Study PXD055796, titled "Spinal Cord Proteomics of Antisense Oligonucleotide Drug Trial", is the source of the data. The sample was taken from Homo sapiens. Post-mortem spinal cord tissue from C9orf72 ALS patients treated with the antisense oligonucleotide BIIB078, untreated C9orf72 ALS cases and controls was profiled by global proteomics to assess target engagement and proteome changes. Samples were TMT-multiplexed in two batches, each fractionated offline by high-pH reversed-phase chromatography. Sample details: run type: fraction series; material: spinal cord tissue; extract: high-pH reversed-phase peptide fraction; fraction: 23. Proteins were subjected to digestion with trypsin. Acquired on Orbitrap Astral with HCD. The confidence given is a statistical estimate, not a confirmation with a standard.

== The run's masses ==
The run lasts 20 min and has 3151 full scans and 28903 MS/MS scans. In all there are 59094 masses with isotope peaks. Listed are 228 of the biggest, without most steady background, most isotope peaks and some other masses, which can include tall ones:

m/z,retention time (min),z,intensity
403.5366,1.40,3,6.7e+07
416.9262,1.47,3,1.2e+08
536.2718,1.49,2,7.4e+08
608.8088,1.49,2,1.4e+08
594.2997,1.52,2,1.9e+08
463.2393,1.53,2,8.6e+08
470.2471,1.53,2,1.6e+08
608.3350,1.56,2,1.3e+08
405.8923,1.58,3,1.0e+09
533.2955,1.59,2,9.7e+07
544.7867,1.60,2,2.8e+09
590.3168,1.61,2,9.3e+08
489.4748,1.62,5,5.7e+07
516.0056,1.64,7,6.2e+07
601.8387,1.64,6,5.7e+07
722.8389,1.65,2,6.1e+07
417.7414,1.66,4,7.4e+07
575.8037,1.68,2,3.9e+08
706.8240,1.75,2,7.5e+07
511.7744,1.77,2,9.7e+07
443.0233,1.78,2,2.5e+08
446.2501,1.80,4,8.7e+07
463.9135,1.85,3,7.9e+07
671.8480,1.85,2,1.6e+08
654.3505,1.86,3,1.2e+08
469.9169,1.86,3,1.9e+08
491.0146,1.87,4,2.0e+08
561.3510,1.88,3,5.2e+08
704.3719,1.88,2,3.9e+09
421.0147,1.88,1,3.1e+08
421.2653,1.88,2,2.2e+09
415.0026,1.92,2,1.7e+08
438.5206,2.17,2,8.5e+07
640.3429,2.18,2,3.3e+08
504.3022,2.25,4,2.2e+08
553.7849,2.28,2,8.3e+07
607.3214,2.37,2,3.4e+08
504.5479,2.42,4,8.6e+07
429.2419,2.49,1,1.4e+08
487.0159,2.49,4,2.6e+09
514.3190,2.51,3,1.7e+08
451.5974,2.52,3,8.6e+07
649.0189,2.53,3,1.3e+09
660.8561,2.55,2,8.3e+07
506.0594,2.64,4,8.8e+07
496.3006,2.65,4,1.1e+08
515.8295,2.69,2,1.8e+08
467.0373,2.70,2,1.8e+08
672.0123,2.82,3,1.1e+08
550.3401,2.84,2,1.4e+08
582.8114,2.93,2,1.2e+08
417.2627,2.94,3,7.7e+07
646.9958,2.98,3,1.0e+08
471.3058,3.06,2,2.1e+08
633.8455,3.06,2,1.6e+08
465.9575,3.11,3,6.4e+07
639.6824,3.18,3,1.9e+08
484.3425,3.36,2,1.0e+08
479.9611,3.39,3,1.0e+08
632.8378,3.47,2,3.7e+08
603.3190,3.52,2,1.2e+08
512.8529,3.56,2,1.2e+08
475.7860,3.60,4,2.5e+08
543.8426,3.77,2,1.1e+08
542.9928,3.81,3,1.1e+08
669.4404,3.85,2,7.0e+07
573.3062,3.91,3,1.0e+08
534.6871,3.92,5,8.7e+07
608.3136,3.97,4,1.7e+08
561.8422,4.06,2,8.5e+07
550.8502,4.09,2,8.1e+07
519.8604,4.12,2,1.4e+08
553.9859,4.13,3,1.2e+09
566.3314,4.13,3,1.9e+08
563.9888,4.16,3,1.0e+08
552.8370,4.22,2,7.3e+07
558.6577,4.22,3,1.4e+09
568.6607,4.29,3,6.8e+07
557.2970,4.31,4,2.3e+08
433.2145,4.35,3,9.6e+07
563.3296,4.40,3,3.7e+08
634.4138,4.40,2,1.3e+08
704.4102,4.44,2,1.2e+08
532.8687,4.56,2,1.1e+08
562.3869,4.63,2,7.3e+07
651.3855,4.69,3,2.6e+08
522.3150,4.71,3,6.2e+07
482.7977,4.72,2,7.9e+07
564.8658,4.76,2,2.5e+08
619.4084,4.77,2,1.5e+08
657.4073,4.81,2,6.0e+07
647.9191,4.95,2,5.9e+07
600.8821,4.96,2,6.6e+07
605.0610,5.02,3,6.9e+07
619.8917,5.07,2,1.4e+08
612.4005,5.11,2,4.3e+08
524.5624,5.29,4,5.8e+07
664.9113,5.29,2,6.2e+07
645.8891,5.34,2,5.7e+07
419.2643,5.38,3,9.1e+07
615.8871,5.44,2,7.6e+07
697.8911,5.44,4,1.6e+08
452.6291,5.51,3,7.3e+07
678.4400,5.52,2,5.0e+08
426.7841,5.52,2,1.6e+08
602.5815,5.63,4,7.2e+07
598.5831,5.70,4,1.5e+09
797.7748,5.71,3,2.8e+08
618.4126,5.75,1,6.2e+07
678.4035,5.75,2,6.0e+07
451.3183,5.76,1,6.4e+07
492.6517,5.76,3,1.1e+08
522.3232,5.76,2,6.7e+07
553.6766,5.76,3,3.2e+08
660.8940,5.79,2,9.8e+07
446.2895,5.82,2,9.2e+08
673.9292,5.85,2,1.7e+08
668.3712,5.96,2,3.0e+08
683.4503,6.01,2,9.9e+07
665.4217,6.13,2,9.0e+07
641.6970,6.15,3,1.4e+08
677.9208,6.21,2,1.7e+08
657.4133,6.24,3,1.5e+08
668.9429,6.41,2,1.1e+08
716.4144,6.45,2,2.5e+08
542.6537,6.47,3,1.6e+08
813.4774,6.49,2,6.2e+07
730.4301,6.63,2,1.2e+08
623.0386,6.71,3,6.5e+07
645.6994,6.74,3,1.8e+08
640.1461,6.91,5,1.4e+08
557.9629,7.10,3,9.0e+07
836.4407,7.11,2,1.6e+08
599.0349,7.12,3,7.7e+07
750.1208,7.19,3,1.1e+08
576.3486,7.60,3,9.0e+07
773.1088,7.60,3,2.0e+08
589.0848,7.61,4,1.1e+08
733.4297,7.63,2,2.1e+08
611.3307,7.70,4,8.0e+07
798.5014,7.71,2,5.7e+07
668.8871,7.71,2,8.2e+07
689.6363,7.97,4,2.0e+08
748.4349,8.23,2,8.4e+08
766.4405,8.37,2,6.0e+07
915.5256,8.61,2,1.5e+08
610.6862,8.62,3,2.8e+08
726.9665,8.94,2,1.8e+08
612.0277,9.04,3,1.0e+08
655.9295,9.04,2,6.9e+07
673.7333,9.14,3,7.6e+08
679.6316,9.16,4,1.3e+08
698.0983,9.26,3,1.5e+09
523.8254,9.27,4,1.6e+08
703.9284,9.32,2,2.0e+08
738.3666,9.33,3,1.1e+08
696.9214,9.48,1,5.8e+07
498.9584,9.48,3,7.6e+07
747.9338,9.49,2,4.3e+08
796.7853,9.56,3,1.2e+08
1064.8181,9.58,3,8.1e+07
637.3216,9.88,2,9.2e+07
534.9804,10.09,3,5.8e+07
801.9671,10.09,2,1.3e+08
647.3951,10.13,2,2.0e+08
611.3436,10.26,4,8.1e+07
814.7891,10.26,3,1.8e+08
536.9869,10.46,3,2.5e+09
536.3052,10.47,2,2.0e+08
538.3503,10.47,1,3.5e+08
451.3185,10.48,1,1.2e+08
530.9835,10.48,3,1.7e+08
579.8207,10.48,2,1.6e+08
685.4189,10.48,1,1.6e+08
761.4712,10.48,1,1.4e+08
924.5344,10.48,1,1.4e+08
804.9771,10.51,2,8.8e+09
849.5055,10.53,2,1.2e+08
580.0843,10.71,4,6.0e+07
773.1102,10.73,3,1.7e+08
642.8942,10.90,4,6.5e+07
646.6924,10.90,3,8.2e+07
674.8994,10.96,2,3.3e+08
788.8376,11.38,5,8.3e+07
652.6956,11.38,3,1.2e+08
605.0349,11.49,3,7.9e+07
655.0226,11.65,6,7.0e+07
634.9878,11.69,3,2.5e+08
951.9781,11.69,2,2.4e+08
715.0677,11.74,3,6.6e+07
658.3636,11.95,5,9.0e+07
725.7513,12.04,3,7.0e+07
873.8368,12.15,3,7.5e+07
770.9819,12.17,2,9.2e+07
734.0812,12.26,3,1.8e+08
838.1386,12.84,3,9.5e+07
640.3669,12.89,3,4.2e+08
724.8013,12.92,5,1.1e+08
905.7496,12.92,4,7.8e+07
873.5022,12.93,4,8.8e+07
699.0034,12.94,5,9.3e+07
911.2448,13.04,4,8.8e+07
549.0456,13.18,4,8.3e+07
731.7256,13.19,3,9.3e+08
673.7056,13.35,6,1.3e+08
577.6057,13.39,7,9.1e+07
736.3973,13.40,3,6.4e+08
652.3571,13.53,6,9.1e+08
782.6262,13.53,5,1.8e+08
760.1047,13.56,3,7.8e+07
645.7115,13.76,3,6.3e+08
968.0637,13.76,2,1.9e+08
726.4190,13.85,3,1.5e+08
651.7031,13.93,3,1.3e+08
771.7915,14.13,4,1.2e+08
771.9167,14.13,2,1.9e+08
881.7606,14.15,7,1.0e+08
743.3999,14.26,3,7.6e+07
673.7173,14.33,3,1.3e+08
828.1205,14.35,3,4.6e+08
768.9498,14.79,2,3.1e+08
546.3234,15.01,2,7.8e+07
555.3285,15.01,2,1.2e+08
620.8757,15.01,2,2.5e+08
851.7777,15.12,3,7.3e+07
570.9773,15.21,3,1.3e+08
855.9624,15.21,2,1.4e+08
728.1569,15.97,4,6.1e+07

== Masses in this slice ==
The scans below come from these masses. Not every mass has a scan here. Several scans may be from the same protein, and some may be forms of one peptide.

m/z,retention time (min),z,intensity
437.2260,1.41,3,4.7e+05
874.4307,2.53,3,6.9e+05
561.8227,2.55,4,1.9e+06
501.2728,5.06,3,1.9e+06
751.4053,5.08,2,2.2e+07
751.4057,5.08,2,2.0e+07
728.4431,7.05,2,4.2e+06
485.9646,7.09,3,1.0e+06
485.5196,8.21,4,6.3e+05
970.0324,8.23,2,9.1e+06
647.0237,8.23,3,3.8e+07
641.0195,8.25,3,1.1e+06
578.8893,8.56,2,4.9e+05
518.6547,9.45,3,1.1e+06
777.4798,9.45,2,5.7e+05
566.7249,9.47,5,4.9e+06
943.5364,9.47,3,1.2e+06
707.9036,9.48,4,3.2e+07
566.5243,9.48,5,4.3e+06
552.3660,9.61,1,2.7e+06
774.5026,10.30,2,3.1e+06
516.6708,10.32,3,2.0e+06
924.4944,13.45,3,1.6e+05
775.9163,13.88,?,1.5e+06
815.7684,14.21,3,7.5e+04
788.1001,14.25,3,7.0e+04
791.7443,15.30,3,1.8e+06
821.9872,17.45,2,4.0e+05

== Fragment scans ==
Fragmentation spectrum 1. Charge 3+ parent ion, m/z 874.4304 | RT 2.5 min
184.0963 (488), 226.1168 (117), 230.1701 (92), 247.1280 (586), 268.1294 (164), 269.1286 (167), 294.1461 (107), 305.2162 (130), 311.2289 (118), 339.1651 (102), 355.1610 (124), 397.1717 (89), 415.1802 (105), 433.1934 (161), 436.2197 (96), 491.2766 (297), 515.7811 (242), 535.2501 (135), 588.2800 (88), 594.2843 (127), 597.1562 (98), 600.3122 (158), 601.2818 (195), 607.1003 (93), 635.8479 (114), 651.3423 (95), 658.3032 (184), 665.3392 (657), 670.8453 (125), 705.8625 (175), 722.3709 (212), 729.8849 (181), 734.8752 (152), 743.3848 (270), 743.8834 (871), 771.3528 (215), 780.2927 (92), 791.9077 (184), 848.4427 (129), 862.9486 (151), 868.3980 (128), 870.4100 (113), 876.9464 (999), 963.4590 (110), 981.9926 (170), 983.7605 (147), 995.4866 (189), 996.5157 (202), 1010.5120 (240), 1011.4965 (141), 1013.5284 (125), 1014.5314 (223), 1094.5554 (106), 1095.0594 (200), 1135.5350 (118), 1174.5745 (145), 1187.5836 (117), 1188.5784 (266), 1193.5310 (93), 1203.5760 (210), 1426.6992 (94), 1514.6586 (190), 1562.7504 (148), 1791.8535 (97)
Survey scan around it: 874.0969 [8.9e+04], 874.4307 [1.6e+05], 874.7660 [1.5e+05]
ID: no reliable match

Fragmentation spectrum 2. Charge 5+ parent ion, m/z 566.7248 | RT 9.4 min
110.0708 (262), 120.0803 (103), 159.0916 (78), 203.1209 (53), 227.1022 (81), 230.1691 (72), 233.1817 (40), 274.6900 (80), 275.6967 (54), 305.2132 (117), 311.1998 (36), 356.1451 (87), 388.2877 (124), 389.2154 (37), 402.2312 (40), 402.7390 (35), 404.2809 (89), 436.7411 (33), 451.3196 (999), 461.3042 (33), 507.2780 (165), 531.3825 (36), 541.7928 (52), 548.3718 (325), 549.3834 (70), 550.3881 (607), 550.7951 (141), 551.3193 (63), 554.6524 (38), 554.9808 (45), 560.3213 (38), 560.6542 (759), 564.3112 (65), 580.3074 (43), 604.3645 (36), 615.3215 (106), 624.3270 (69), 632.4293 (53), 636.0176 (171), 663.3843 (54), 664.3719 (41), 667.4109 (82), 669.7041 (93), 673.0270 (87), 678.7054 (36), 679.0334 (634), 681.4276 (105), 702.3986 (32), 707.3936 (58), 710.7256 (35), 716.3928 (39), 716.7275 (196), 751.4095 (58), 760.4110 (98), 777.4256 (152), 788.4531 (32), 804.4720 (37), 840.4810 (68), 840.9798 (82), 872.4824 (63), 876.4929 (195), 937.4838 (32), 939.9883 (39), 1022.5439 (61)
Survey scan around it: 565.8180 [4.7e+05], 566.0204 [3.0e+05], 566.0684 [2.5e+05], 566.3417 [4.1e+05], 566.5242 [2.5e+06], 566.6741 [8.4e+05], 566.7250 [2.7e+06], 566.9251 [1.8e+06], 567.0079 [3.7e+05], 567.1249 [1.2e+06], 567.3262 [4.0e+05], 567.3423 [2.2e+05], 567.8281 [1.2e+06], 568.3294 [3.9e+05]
ID: [TMTpro]-VC[Carbamidomethyl]VNVHSFK[TMTpro]PEELMVK[TMTpro] selected as M+1
Chance of being right: 99%
Also possible: nothing close
Peak assignments: 110.07 Imm-H, 120.08 Imm-F, 227.10 internal PE, 275.70 y2++, 305.21 intact tag, 356.15 internal PEE, 404.28 b1, 451.32 y1, 507.28 b6++, 541.79 b7-H2O++, 550.39 y2, 550.80 b7++, 560.65 b9+++, 564.31 b2, 615.32 b8-H2O++, 624.33 b8++, 636.02 b11+++, 663.38 b3, 667.41 internal SFK[TMTpro], 679.03 b12+++, 681.43 y3, 716.73 b13+++, 760.41 b14+++, 777.43 b4, 804.47 internal HSFK[TMTpro], 840.48 b9++, 840.98 b9++ 13C, 876.49 b5

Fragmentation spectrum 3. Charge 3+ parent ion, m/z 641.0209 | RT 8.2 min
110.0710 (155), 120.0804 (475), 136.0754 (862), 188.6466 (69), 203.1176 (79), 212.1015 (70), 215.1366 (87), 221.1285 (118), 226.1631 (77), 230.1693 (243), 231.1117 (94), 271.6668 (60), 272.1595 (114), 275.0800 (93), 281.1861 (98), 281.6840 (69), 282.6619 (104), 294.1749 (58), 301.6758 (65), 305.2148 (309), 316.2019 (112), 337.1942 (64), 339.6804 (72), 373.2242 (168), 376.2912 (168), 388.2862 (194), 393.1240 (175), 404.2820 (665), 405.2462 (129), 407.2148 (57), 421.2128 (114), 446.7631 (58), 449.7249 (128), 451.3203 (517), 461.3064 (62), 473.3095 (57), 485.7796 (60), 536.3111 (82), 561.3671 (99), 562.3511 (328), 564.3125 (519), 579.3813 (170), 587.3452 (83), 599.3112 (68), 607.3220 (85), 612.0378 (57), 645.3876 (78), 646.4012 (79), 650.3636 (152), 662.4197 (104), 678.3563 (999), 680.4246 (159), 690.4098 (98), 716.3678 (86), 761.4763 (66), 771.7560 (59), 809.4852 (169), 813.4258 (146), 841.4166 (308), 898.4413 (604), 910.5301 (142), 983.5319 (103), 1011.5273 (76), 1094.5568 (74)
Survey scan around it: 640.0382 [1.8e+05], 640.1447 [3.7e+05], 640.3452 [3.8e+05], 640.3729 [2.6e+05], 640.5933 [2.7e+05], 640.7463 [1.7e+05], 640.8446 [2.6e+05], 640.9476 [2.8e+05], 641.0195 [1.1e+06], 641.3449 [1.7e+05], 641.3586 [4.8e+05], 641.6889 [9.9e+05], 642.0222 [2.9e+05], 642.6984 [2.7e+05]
ID: [TMTpro]-VC[Carbamidomethyl]NYGLTFT[Dehydrated]QK[TMTpro]
Chance of being right: 75%
Also possible: [TMTpro]-VC[Carbamidomethyl]NYGLT[Dehydrated]FTQK[TMTpro], probability 5%
The peaks do not settle the modification site.
Peak assignments (best match): 120.08 Imm-F, 136.08 Imm-Y, 203.12 internal FT[Dehydrated]-CO, 212.10 internal T[Dehydrated]Q, 226.16 y1++, 231.11 internal FT[Dehydrated], 272.16 internal GLT, 275.08 internal C[Carbamidomethyl]N, 281.68 y2-NH3++, 305.21 intact tag, 376.29 a1, 404.28 b1, 405.25 y4++, 446.76 y5-H2O++, 451.32 y1, 536.31 a2, 561.37 y2-H2O, 562.35 y2-NH3, 564.31 b2, 579.38 y2, 645.39 y3-NH3, 650.36 a3, 662.42 y3, 678.36 b3, 809.49 y4, 813.43 a4, 841.42 b4, 898.44 b5, 910.53 y5, 983.53 a6, 1011.53 b6, 1094.56 b7-H2O

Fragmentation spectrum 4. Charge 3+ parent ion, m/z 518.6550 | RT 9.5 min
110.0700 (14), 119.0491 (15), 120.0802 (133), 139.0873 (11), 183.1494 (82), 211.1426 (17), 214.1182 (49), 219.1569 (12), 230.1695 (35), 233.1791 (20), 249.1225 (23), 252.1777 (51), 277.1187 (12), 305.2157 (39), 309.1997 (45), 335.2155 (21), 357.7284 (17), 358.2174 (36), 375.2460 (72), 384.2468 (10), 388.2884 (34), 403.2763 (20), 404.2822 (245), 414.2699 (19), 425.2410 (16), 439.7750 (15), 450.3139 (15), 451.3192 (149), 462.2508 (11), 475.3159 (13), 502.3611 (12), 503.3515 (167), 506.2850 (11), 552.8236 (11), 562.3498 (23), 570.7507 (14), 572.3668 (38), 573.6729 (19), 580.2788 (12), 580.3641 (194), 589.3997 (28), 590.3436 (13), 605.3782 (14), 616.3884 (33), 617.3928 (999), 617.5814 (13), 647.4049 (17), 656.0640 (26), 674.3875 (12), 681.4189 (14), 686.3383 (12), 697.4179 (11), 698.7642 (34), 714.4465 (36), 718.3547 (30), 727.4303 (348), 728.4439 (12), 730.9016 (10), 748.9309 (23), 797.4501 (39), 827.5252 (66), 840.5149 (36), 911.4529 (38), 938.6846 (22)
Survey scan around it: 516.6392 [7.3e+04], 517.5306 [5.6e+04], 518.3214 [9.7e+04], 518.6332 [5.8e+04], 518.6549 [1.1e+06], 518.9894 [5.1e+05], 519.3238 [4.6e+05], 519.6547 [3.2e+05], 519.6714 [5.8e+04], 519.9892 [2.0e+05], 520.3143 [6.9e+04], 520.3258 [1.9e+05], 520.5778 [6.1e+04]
ID: [TMTpro]-VVNPLFEK[TMTpro]
Chance of being right: 99%
Also possible: nothing close
Peak assignments: 120.08 Imm-F, 183.15 internal PL-CO, 211.14 internal PL, 214.12 internal VN, 249.12 internal FE-CO, 277.12 internal FE, 305.22 intact tag, 404.28 b1, 451.32 y1, 503.35 b2, 562.35 y2-H2O, 580.36 y2, 589.40 a3, 617.39 b3, 697.42 b4-NH3, 714.45 b4, 727.43 y3, 827.53 b5, 840.51 y4

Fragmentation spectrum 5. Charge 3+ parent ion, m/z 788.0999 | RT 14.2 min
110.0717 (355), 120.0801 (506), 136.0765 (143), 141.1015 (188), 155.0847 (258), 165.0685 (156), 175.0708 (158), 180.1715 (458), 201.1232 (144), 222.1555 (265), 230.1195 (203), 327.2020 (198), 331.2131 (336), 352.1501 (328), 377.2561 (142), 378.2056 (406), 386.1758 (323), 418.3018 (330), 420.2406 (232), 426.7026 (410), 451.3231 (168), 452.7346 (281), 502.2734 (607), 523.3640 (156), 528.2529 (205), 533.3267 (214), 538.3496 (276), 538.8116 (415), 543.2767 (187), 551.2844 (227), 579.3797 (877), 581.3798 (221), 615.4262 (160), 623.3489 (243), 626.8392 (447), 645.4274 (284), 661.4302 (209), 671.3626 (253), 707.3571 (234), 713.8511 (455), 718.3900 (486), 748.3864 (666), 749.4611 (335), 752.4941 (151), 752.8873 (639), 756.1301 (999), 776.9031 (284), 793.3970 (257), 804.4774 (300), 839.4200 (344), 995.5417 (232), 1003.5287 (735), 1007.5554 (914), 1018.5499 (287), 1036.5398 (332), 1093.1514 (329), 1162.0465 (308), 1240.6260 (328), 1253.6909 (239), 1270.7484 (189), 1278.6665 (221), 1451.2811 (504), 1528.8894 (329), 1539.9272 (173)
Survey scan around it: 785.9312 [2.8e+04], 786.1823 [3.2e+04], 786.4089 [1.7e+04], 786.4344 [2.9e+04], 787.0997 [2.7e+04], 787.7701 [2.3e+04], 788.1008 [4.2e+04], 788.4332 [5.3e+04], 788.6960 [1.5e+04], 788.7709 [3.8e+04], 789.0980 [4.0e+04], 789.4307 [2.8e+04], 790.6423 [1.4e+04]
ID: [TMTpro]-DINQEVYNFLATAGAK[TMTpro]
Chance of being right: 45%
Also possible: nothing close
Peak assignments: 120.08 Imm-F, 136.08 Imm-Y, 420.24 b1, 451.32 y1, 533.33 b2, 579.38 y3, 804.48 y6-H2O, 1003.53 b6

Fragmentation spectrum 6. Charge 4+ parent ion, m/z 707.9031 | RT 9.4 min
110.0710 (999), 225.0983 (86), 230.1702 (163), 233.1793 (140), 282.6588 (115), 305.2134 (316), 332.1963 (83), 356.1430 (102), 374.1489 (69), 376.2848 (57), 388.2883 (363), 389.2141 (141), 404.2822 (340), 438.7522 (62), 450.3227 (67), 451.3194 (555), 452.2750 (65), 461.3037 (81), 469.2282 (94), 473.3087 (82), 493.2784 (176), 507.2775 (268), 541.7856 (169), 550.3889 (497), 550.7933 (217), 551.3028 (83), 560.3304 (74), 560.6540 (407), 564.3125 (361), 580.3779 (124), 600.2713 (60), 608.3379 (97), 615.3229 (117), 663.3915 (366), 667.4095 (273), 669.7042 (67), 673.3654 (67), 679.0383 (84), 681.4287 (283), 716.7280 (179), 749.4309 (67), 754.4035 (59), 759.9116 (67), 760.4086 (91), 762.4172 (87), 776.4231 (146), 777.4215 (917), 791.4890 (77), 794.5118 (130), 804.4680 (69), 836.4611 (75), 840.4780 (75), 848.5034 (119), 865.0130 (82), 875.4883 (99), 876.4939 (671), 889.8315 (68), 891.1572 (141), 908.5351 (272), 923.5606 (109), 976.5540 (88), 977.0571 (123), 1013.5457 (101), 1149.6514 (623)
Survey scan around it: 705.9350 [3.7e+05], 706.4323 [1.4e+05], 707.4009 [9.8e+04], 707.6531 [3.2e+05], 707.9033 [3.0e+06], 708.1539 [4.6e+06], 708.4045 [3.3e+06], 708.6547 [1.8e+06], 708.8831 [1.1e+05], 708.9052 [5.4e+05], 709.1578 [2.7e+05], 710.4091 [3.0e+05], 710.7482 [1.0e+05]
ID: [TMTpro]-VC[Carbamidomethyl]VNVHSFK[TMTpro]PEELMVK[TMTpro]
Chance of being right: 99%
Also possible: nothing close
Peak assignments: 110.07 Imm-H, 225.10 internal HS, 305.21 intact tag, 356.14 internal PEE, 374.15 internal C[Carbamidomethyl]VN, 376.28 a1, 404.28 b1, 451.32 y1, 469.23 internal PEEL, 507.28 b6++, 541.79 b7-H2O++, 550.39 y2, 550.79 b7++, 560.65 b9+++, 564.31 b2, 580.38 internal FK[TMTpro], 600.27 internal PEELM, 615.32 b8-H2O++, 667.41 internal SFK[TMTpro], 679.04 b12+++, 681.43 y3, 716.73 b13+++, 749.43 a4, 760.41 b14+++, 777.42 b4, 791.49 y8++, 794.51 y4, 804.47 internal HSFK[TMTpro], 840.48 b9++, 865.01 y9++, 876.49 b5, 908.54 y10++, 923.56 y5, 977.06 y11++, 1013.55 b6, 1149.65 y7

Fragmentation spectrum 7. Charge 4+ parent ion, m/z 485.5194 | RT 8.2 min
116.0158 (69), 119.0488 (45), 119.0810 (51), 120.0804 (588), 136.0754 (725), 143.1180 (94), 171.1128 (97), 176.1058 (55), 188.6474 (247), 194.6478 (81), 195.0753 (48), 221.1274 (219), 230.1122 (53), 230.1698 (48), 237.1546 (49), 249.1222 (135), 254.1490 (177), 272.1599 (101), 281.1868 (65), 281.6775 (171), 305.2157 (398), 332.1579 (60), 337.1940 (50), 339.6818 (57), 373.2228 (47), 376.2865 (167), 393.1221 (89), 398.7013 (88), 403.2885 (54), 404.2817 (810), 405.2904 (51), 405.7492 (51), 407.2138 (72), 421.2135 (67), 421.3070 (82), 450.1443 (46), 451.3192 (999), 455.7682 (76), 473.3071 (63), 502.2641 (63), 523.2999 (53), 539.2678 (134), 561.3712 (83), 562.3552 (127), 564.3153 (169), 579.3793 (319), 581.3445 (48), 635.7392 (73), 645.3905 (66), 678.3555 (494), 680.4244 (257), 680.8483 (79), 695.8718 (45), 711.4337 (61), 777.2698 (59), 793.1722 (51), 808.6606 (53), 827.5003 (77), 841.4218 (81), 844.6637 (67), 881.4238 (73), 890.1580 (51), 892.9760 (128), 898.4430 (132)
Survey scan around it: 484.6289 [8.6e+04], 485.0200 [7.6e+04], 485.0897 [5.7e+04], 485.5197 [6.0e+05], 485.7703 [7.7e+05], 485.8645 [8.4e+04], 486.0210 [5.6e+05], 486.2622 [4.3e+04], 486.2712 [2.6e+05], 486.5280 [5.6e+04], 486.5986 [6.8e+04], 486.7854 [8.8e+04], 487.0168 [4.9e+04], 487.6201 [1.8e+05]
ID: [TMTpro]-VC[Carbamidomethyl]NYGLTFTQK[TMTpro]
Chance of being right: 99%
Also possible: nothing close
Peak assignments: 120.08 Imm-F, 136.08 Imm-Y, 143.12 internal GL-CO, 171.11 internal GL, 221.13 internal TF-CO, 230.11 internal TQ, 249.12 internal TF, 254.15 internal GLT-H2O, 272.16 internal GLT, 281.68 y2-NH3++, 305.22 intact tag, 376.29 a1, 404.28 b1, 451.32 y1, 455.77 y5-H2O++, 561.37 y2-H2O, 562.36 y2-NH3, 564.32 b2, 579.38 y2, 678.36 b3, 680.42 y3, 827.50 y4, 841.42 b4, 881.42 b5-NH3, 898.44 b5

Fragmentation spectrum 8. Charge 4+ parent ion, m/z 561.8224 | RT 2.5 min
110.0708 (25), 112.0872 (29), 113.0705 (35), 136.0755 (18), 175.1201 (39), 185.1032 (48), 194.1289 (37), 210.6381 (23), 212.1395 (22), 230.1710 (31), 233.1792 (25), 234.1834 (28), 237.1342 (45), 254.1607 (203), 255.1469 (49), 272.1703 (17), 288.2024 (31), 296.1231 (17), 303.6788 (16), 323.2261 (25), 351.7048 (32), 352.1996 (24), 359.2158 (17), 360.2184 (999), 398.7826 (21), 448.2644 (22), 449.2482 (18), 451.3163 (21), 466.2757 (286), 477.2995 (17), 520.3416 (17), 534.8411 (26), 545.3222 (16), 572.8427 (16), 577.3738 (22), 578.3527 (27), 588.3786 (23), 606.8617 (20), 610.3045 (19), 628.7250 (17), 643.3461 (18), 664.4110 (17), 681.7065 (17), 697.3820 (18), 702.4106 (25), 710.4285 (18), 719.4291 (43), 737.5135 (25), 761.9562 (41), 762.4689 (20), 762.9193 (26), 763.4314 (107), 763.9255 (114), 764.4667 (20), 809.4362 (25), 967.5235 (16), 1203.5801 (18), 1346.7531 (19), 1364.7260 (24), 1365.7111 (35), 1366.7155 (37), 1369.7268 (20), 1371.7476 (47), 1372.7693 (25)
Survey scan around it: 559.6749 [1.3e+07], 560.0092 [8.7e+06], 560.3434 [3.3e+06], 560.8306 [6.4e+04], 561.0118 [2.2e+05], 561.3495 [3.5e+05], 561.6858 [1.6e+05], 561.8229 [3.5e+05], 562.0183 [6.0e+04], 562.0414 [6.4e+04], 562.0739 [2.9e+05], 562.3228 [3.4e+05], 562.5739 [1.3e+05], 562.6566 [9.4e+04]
ID: [TMTpro]-K[TMTpro]SPFSGPTDPRPPPR
Chance of being right: 99%
Also possible: nothing close
Peak assignments: 112.09 Imm-R-NH3, 175.12 y1, 254.16 y2-H2O, 255.15 y2-NH3, 272.17 y2, 351.70 y6-NH3++, 352.20 y3-NH3, 360.22 y6++, 448.26 y4-H2O, 449.25 y4-NH3, 466.28 y4, 534.84 b4++, 578.35 b5++, 606.86 b6++, 702.41 y6-NH3, 719.43 y6, 737.51 b1, 763.43 b9++

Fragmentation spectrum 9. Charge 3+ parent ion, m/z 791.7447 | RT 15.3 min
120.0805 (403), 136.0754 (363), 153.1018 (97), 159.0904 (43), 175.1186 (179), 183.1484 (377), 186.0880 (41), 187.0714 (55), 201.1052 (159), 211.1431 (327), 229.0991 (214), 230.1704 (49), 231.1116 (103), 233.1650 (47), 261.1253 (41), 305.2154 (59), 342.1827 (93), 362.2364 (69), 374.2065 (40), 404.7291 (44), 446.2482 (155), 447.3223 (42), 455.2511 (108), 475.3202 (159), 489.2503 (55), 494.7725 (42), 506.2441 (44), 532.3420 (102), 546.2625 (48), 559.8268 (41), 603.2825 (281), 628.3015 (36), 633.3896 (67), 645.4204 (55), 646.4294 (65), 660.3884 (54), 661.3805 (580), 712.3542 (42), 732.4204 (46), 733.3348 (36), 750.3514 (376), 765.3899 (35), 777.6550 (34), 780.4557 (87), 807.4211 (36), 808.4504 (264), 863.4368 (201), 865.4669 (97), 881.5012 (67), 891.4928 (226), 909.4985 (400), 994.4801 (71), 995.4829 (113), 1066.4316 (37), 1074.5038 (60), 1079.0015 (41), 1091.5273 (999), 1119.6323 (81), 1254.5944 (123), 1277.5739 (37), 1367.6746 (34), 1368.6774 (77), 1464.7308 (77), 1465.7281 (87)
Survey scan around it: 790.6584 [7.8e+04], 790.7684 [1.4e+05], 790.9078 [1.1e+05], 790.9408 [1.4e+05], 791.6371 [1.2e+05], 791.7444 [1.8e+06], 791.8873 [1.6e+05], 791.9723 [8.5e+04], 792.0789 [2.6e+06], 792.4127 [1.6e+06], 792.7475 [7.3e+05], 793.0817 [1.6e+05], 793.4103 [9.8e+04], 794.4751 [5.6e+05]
ID: [TMTpro]-GLGEFTPLYPMLFGGGQER
Chance of being right: 99%
Also possible: nothing close
Peak assignments: 120.08 Imm-F, 136.08 Imm-Y, 175.12 y1, 183.15 internal PL-CO, 186.09 internal GQ, 187.07 internal GE, 201.11 internal PM-CO, 211.14 internal PL, 229.10 internal PM, 261.13 internal YP, 305.22 intact tag, 342.18 internal PML, 362.24 b1, 374.21 internal PLY, 447.32 a2, 475.32 b2, 489.25 internal PMLF, 532.34 b3, 546.26 y5, 603.28 y6, 633.39 a4, 661.38 b4, 750.35 y7, 780.46 a5, 808.45 b5, 863.44 y8, 881.50 a6, 891.49 b6-H2O, 909.50 b6, 994.48 y9, 1074.50 y10-NH3, 1091.53 y10, 1119.63 b8, 1254.59 y11, 1367.67 y12, 1464.73 y13, 1465.73 y13 13C

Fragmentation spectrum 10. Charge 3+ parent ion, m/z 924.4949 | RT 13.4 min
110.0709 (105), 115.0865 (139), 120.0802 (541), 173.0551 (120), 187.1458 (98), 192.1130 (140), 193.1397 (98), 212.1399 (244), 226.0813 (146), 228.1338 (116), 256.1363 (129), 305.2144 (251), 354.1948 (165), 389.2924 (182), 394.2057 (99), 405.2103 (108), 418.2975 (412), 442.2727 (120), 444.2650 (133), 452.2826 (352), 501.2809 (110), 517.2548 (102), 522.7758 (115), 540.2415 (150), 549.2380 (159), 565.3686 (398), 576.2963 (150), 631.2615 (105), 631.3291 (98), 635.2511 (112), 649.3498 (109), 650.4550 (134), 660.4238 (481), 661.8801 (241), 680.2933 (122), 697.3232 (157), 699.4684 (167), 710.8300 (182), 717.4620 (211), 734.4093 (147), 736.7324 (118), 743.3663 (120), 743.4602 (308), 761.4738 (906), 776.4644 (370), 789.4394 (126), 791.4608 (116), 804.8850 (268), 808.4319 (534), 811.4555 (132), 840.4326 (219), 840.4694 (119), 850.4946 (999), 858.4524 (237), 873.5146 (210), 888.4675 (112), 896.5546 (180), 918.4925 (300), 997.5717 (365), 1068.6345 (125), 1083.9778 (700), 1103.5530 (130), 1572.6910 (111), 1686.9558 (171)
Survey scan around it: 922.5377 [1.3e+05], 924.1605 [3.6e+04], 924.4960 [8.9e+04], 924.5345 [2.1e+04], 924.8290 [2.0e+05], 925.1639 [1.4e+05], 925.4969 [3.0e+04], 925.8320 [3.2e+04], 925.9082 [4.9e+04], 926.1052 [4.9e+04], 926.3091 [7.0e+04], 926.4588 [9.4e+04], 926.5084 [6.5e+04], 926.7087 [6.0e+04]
ID: unknown

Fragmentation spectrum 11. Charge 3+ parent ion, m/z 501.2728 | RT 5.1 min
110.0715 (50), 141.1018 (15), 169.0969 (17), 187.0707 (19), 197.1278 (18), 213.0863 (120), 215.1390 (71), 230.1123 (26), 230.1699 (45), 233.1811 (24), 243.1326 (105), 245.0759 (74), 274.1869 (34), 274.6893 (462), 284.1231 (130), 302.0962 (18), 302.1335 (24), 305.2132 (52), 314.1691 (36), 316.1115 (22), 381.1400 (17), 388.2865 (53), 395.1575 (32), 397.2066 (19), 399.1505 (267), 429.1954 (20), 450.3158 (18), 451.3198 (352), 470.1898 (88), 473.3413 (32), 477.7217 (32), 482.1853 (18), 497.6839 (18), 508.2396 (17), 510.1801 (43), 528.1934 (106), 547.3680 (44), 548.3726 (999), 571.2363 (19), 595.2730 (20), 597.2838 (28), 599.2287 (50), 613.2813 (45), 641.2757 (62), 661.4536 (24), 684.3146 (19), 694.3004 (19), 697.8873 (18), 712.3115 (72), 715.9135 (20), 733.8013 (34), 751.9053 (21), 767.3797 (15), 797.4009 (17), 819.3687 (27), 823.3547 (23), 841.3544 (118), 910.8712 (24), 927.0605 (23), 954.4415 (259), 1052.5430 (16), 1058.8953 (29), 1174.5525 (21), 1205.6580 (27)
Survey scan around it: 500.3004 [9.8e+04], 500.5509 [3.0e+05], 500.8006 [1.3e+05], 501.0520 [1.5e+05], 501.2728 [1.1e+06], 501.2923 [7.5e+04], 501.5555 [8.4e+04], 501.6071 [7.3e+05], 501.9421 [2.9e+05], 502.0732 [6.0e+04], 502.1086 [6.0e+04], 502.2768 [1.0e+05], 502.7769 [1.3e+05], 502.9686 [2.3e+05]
ID: LEAPDADELPK[TMTpro]
Chance of being right: 99%
Also possible: nothing close
Peak assignments: 141.10 internal AP-CO, 169.10 internal AP, 187.07 internal DA, 213.09 internal PD, 215.14 a2, 243.13 b2, 245.08 internal DE, 274.69 y2++, 284.12 internal APD, 302.10 internal DAD, 305.21 intact tag, 314.17 b3, 316.11 internal ADE, 399.15 internal PDAD, 429.20 internal ADEL, 451.32 y1, 508.24 b5-H2O, 528.19 internal PDADE, 548.37 y2, 597.28 b6, 641.28 internal PDADEL, 661.45 y3, 684.31 a7, 694.30 b7-H2O, 712.31 b7, 841.35 b8, 954.44 b9

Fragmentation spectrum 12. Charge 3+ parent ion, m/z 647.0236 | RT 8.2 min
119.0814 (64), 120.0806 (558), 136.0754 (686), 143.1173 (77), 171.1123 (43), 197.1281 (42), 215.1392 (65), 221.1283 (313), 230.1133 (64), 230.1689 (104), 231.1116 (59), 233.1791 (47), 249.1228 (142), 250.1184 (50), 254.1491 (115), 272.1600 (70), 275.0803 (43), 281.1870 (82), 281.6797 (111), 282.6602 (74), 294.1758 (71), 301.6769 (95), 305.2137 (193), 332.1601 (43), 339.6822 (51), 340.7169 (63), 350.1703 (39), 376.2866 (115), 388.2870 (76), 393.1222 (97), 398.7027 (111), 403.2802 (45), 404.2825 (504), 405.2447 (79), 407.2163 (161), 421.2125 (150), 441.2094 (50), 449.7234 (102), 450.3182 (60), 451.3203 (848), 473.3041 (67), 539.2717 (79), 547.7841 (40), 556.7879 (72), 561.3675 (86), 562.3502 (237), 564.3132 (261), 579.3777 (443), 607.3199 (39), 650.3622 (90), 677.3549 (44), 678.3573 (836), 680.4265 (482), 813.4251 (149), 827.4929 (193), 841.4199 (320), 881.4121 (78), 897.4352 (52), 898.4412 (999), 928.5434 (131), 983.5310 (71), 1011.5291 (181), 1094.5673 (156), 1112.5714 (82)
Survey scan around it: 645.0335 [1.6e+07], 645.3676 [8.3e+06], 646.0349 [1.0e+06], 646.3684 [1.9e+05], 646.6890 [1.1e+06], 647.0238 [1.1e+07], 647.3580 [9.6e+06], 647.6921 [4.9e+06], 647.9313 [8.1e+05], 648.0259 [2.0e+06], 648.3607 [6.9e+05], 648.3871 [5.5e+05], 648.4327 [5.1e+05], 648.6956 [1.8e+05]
Same neutral mass as scan 7, in a different charge state and at about the same time. Shared peaks include that scan's b2, b3, b4, b5, y1, y2, y3 and y4.
ID: [TMTpro]-VC[Carbamidomethyl]NYGLTFTQK[TMTpro]
Chance of being right: 99%
Also possible: nothing close
Peak assignments: 120.08 Imm-F, 136.08 Imm-Y, 143.12 internal GL-CO, 171.11 internal GL, 197.13 internal LT-H2O, 215.14 internal LT, 221.13 internal TF-CO, 230.11 internal TQ, 231.11 internal TF-H2O, 249.12 internal TF, 254.15 internal GLT-H2O, 272.16 internal GLT, 275.08 internal C[Carbamidomethyl]N, 281.68 y2-NH3++, 305.21 intact tag, 332.16 internal TFT-H2O, 340.72 y3++, 350.17 internal TFT, 376.29 a1, 404.28 b1, 405.24 y4-H2O++, 451.32 y1, 561.37 y2-H2O, 562.35 y2-NH3, 564.31 b2, 579.38 y2, 650.36 a3, 678.36 b3, 680.43 y3, 813.43 a4, 827.49 y4, 841.42 b4, 881.41 b5-NH3, 898.44 b5, 928.54 y5, 983.53 a6, 1011.53 b6, 1094.57 b7-H2O, 1112.57 b7

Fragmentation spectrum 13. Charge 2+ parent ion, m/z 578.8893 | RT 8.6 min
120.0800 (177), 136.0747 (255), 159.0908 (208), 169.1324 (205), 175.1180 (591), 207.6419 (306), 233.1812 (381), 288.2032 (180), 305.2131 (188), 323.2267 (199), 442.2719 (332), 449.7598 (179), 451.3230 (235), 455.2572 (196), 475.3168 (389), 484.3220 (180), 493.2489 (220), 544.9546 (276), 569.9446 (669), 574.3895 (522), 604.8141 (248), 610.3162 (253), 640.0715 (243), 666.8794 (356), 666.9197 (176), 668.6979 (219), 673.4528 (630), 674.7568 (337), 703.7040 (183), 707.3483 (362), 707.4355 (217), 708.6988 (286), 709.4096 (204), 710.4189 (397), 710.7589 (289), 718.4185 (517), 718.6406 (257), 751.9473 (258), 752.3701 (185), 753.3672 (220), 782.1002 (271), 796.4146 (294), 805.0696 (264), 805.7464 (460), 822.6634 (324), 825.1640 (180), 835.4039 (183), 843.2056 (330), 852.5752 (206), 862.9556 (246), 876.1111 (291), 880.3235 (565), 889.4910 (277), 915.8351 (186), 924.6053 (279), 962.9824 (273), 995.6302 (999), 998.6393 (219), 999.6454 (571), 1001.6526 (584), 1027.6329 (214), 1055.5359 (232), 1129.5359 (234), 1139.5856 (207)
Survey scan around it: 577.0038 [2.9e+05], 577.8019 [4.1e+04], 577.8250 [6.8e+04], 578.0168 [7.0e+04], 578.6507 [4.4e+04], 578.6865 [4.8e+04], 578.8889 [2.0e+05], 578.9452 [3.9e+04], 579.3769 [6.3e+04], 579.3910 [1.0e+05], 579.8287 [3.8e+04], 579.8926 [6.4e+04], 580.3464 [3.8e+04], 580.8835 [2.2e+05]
ID: [TMTpro]-GLVVPVIR
Chance of being right: 60%
Also possible: nothing close
Peak assignments: 175.12 y1, 288.20 y2, 305.21 intact tag, 475.32 b2, 484.32 y4, 574.39 b3, 673.45 b4

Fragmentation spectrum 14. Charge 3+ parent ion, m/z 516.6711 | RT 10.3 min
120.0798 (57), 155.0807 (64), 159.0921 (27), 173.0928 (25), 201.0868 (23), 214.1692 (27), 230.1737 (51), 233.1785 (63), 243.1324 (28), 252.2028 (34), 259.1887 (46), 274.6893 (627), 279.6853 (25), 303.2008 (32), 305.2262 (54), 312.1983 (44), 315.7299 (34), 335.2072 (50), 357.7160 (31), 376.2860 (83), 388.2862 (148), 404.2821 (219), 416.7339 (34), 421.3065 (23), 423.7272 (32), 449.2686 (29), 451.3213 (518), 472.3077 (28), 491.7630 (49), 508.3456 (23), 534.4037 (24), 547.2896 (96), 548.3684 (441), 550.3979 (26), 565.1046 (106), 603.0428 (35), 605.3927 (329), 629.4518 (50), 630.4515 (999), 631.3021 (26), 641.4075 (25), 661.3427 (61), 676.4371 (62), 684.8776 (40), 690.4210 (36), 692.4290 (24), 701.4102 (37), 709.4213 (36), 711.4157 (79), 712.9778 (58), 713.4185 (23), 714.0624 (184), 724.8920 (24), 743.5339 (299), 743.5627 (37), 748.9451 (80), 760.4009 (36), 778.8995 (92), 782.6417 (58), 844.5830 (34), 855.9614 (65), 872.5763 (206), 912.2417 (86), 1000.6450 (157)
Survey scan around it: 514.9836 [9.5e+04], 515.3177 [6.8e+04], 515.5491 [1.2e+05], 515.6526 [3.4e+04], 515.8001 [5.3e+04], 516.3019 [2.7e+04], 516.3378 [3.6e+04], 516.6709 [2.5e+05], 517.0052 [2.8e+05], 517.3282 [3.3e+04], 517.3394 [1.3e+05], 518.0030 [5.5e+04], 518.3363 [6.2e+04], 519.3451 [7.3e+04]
ID: [TMTpro]-VLLLEAGPK[TMTpro]
Chance of being right: 99%
Also possible: nothing close
Peak assignments: 155.08 internal GP, 173.09 internal EA-CO, 201.09 internal EA, 243.13 internal LE, 274.69 y2++, 303.20 y3++, 376.29 a1, 404.28 b1, 451.32 y1, 548.37 y2, 605.39 y3, 630.45 b3, 676.44 y4, 743.53 b4, 844.58 a5, 872.58 b5, 1000.65 b7

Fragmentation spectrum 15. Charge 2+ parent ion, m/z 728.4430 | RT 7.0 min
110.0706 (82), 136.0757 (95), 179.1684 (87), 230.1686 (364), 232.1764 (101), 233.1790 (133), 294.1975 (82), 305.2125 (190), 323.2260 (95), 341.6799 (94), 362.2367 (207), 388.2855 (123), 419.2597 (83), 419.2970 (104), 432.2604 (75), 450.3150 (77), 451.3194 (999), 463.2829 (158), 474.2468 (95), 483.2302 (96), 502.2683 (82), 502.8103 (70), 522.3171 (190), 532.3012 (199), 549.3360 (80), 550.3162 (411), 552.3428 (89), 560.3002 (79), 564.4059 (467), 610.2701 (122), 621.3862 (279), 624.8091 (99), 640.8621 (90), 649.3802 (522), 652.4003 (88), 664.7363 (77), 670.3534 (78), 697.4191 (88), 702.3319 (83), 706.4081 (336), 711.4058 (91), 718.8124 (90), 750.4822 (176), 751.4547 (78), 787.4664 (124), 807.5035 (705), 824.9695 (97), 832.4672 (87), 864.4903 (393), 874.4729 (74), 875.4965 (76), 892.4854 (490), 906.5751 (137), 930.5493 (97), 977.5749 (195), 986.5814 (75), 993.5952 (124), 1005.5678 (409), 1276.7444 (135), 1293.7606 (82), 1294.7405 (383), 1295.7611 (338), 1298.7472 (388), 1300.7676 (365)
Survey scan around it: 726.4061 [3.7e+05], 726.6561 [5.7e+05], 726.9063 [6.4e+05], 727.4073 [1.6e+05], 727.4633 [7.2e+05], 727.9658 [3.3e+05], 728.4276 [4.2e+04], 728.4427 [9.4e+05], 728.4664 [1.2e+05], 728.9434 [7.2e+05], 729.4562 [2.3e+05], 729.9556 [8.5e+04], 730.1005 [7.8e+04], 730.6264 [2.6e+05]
ID: [TMTpro]-GTSVGWLK[TMTpro]
Chance of being right: 99%
Also possible: nothing close
Peak assignments: 305.21 intact tag, 362.24 b1, 451.32 y1, 463.28 b2, 522.32 a3, 532.30 b3-H2O, 550.32 b3, 564.41 y2, 621.39 a4, 649.38 b4, 706.41 b5, 750.48 y3, 807.50 y4, 864.49 a6, 874.47 b6-H2O, 892.49 b6, 906.58 y5, 977.57 a7, 993.60 y6, 1005.57 b7

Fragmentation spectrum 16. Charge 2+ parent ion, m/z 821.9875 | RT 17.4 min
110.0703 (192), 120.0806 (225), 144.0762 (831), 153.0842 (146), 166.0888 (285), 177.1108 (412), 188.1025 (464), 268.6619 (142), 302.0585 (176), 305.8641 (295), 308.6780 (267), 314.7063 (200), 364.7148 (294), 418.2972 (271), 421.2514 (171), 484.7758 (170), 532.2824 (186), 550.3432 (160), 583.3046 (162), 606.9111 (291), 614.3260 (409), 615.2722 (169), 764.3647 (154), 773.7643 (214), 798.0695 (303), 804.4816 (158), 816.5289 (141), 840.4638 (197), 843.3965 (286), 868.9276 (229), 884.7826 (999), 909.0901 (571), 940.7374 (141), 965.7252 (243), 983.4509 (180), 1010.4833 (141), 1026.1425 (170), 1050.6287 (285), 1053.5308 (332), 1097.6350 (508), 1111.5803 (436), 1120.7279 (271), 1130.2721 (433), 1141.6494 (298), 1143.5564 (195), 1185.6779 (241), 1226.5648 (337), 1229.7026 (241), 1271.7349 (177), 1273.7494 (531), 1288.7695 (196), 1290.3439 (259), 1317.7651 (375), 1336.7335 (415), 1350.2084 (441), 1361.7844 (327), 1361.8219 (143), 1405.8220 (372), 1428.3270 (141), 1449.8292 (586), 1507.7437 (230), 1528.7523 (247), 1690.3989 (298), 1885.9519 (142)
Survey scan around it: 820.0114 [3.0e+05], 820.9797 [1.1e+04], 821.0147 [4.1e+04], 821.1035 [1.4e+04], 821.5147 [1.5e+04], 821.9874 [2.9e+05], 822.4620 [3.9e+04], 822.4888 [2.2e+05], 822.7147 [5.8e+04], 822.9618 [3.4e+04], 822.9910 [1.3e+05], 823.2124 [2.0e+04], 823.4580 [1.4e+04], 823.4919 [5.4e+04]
ID: not identified

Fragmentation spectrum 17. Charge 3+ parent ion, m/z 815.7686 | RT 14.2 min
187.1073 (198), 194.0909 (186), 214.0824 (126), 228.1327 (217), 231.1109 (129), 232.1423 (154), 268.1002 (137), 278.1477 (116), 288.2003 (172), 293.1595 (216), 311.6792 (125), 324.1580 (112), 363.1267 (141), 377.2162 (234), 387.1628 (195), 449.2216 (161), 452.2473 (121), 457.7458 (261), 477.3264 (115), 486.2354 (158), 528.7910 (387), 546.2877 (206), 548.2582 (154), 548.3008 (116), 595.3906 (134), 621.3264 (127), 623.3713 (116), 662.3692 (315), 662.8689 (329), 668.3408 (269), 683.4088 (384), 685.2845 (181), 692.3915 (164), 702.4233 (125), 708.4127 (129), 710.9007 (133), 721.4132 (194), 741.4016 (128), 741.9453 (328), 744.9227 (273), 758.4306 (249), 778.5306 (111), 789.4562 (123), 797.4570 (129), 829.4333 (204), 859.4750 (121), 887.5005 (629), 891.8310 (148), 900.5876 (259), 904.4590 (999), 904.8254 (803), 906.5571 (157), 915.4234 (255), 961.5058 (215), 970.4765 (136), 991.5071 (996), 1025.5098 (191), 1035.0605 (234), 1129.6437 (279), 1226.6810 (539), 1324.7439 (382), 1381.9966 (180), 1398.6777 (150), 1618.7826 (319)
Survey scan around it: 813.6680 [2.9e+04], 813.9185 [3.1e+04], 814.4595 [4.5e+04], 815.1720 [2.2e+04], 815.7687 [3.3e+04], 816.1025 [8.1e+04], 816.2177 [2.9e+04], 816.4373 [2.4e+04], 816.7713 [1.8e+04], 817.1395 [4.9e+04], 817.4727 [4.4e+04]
ID: [TMTpro]-M[Oxidation]GLVSC[Carbamidomethyl]GPPPELPLAQVFGR
Chance of being right: 85%
Also possible: nothing close
Peak assignments: 232.14 y2, 452.25 b1, 662.37 y12++, 662.87 y12++ 13C, 710.90 y13++, 721.41 b4, 887.50 y8, 961.51 b7-CH4SO, 1025.51 b7, 1129.64 y10, 1226.68 y11

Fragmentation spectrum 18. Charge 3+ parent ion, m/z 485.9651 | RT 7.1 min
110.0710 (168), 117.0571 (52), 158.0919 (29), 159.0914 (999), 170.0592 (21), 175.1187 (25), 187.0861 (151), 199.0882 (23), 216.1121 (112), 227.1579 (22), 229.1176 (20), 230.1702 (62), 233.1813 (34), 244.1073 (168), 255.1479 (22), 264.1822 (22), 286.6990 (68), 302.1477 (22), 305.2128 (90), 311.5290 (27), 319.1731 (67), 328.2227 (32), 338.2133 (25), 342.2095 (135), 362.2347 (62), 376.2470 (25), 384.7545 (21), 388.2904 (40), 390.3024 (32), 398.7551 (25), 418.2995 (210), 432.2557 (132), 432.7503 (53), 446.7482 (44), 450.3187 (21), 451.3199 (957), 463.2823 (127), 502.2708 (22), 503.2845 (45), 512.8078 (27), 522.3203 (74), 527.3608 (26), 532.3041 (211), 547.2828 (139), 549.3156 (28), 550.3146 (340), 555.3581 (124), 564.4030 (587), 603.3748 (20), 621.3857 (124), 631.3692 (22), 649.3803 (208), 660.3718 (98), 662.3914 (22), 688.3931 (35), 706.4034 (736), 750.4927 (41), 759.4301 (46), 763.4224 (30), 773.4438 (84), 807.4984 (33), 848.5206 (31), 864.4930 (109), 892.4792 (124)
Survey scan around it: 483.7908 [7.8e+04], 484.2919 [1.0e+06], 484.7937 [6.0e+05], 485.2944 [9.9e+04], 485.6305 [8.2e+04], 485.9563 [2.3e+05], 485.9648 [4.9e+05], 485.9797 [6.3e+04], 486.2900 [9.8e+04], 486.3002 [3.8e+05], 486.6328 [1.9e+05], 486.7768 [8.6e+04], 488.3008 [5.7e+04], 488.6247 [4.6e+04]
The same neutral mass as scan 15, at another charge and at about the same time. The peaks in common include scan 15's b2, b3, b4, b5, b6, y1, y2 and y4.
ID: [TMTpro]-GTSVGWLK[TMTpro]
Chance of being right: 99%
Also possible: nothing close
Peak assignments: 159.09 Imm-W, 216.11 internal GW-CO, 244.11 internal GW, 305.21 intact tag, 362.23 b1, 451.32 y1, 463.28 b2, 522.32 a3, 532.30 b3-H2O, 550.31 b3, 564.40 y2, 621.39 a4, 631.37 b4-H2O, 649.38 b4, 688.39 b5-H2O, 706.40 b5, 807.50 y4, 864.49 a6, 892.48 b6

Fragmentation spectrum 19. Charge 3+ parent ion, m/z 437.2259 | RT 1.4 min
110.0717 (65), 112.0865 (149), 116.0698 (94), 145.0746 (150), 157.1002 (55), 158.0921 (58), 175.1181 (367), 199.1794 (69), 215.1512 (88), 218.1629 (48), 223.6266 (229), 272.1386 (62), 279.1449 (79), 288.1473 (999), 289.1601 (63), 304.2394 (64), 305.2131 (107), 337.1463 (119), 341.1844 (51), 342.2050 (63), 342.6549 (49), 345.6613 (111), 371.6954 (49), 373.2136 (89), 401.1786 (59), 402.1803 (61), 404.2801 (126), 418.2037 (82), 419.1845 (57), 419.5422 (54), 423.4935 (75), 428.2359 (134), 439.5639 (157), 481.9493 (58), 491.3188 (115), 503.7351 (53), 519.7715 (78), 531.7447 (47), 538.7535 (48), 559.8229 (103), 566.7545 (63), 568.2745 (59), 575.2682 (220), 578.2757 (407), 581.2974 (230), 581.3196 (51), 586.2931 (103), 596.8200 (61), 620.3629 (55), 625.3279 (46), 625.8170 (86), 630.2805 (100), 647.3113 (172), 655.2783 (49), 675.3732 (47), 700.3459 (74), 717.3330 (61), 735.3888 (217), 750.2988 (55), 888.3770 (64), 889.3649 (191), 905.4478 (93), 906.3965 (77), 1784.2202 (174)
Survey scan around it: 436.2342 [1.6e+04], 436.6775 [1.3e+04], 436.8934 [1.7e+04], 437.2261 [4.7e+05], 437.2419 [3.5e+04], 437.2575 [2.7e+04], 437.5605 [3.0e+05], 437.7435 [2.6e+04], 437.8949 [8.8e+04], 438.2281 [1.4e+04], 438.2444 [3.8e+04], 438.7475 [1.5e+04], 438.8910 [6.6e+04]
ID: [TMTpro]-VSEDERDR
Chance of being right: 98%
Also possible: nothing close
Peak assignments: 112.09 Imm-R-NH3, 158.09 y1-NH3, 175.12 y1, 223.63 y3++, 272.14 y2-H2O, 279.14 y4-H2O++, 288.15 y4++, 305.21 intact tag, 337.15 y5-NH3++, 345.66 y5++, 401.18 y6-H2O++, 404.28 b1, 428.24 y3-H2O, 491.32 b2, 568.27 b7++, 620.36 b3, 735.39 b4, 888.38 y7-H2O, 889.36 y7-NH3, 906.40 y7

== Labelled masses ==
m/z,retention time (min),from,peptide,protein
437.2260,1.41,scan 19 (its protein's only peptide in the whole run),[TMTpro]-VSEDERDR,TPM1 (rests on one peptide)
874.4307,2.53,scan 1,unknown,-
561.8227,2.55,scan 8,[TMTpro]-K[TMTpro]SPFSGPTDPRPPPR,RELA
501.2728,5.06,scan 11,LEAPDADELPK[TMTpro],ACO2
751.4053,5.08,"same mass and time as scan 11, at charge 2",LEAPDADELPK[TMTpro],ACO2
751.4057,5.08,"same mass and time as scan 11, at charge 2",LEAPDADELPK[TMTpro],ACO2
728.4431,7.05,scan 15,[TMTpro]-GTSVGWLK[TMTpro],CHDH
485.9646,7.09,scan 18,[TMTpro]-GTSVGWLK[TMTpro],CHDH
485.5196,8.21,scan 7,[TMTpro]-VC[Carbamidomethyl]NYGLTFTQK[TMTpro],VDAC3
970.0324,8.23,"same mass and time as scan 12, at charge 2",[TMTpro]-VC[Carbamidomethyl]NYGLTFTQK[TMTpro],VDAC3
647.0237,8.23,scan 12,[TMTpro]-VC[Carbamidomethyl]NYGLTFTQK[TMTpro],VDAC3
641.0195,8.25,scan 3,[TMTpro]-VC[Carbamidomethyl]NYGLTFT[Dehydrated]QK[TMTpro] (site uncertain),VDAC3
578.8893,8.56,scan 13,[TMTpro]-GLVVPVIR (uncertain),"DLST, if the peptide is right"
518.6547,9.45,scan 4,[TMTpro]-VVNPLFEK[TMTpro],RPL7A
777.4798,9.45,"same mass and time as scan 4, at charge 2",[TMTpro]-VVNPLFEK[TMTpro],RPL7A
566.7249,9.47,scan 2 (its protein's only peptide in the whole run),[TMTpro]-VC[Carbamidomethyl]VNVHSFK[TMTpro]PEELMVK[TMTpro] selected as M+1,HSPB8 (rests on one peptide)
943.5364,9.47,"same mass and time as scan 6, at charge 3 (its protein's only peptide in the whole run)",[TMTpro]-VC[Carbamidomethyl]VNVHSFK[TMTpro]PEELMVK[TMTpro],HSPB8 (rests on one peptide)
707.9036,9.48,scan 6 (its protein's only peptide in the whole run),[TMTpro]-VC[Carbamidomethyl]VNVHSFK[TMTpro]PEELMVK[TMTpro],HSPB8 (rests on one peptide)
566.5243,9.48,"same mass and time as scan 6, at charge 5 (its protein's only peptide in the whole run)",[TMTpro]-VC[Carbamidomethyl]VNVHSFK[TMTpro]PEELMVK[TMTpro],HSPB8 (rests on one peptide)
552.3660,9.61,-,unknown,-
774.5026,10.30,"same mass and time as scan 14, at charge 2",[TMTpro]-VLLLEAGPK[TMTpro],CHDH
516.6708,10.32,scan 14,[TMTpro]-VLLLEAGPK[TMTpro],CHDH
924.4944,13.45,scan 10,unknown,-
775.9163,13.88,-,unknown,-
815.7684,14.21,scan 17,[TMTpro]-M[Oxidation]GLVSC[Carbamidomethyl]GPPPELPLAQVFGR,BCAN
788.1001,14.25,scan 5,[TMTpro]-DINQEVYNFLATAGAK[TMTpro] (only a guess),"ACO2, if the peptide is right"
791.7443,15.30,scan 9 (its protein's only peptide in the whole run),[TMTpro]-GLGEFTPLYPMLFGGGQER,SCLY (rests on one peptide)
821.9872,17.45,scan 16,unknown,-

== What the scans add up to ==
- Scans 14, 15 and 18: 2 peptides of Choline dehydrogenase, mitochondrial (CHDH, Q8NE62). These scans cover residues 67-75 and 429-436 of its 594 residues.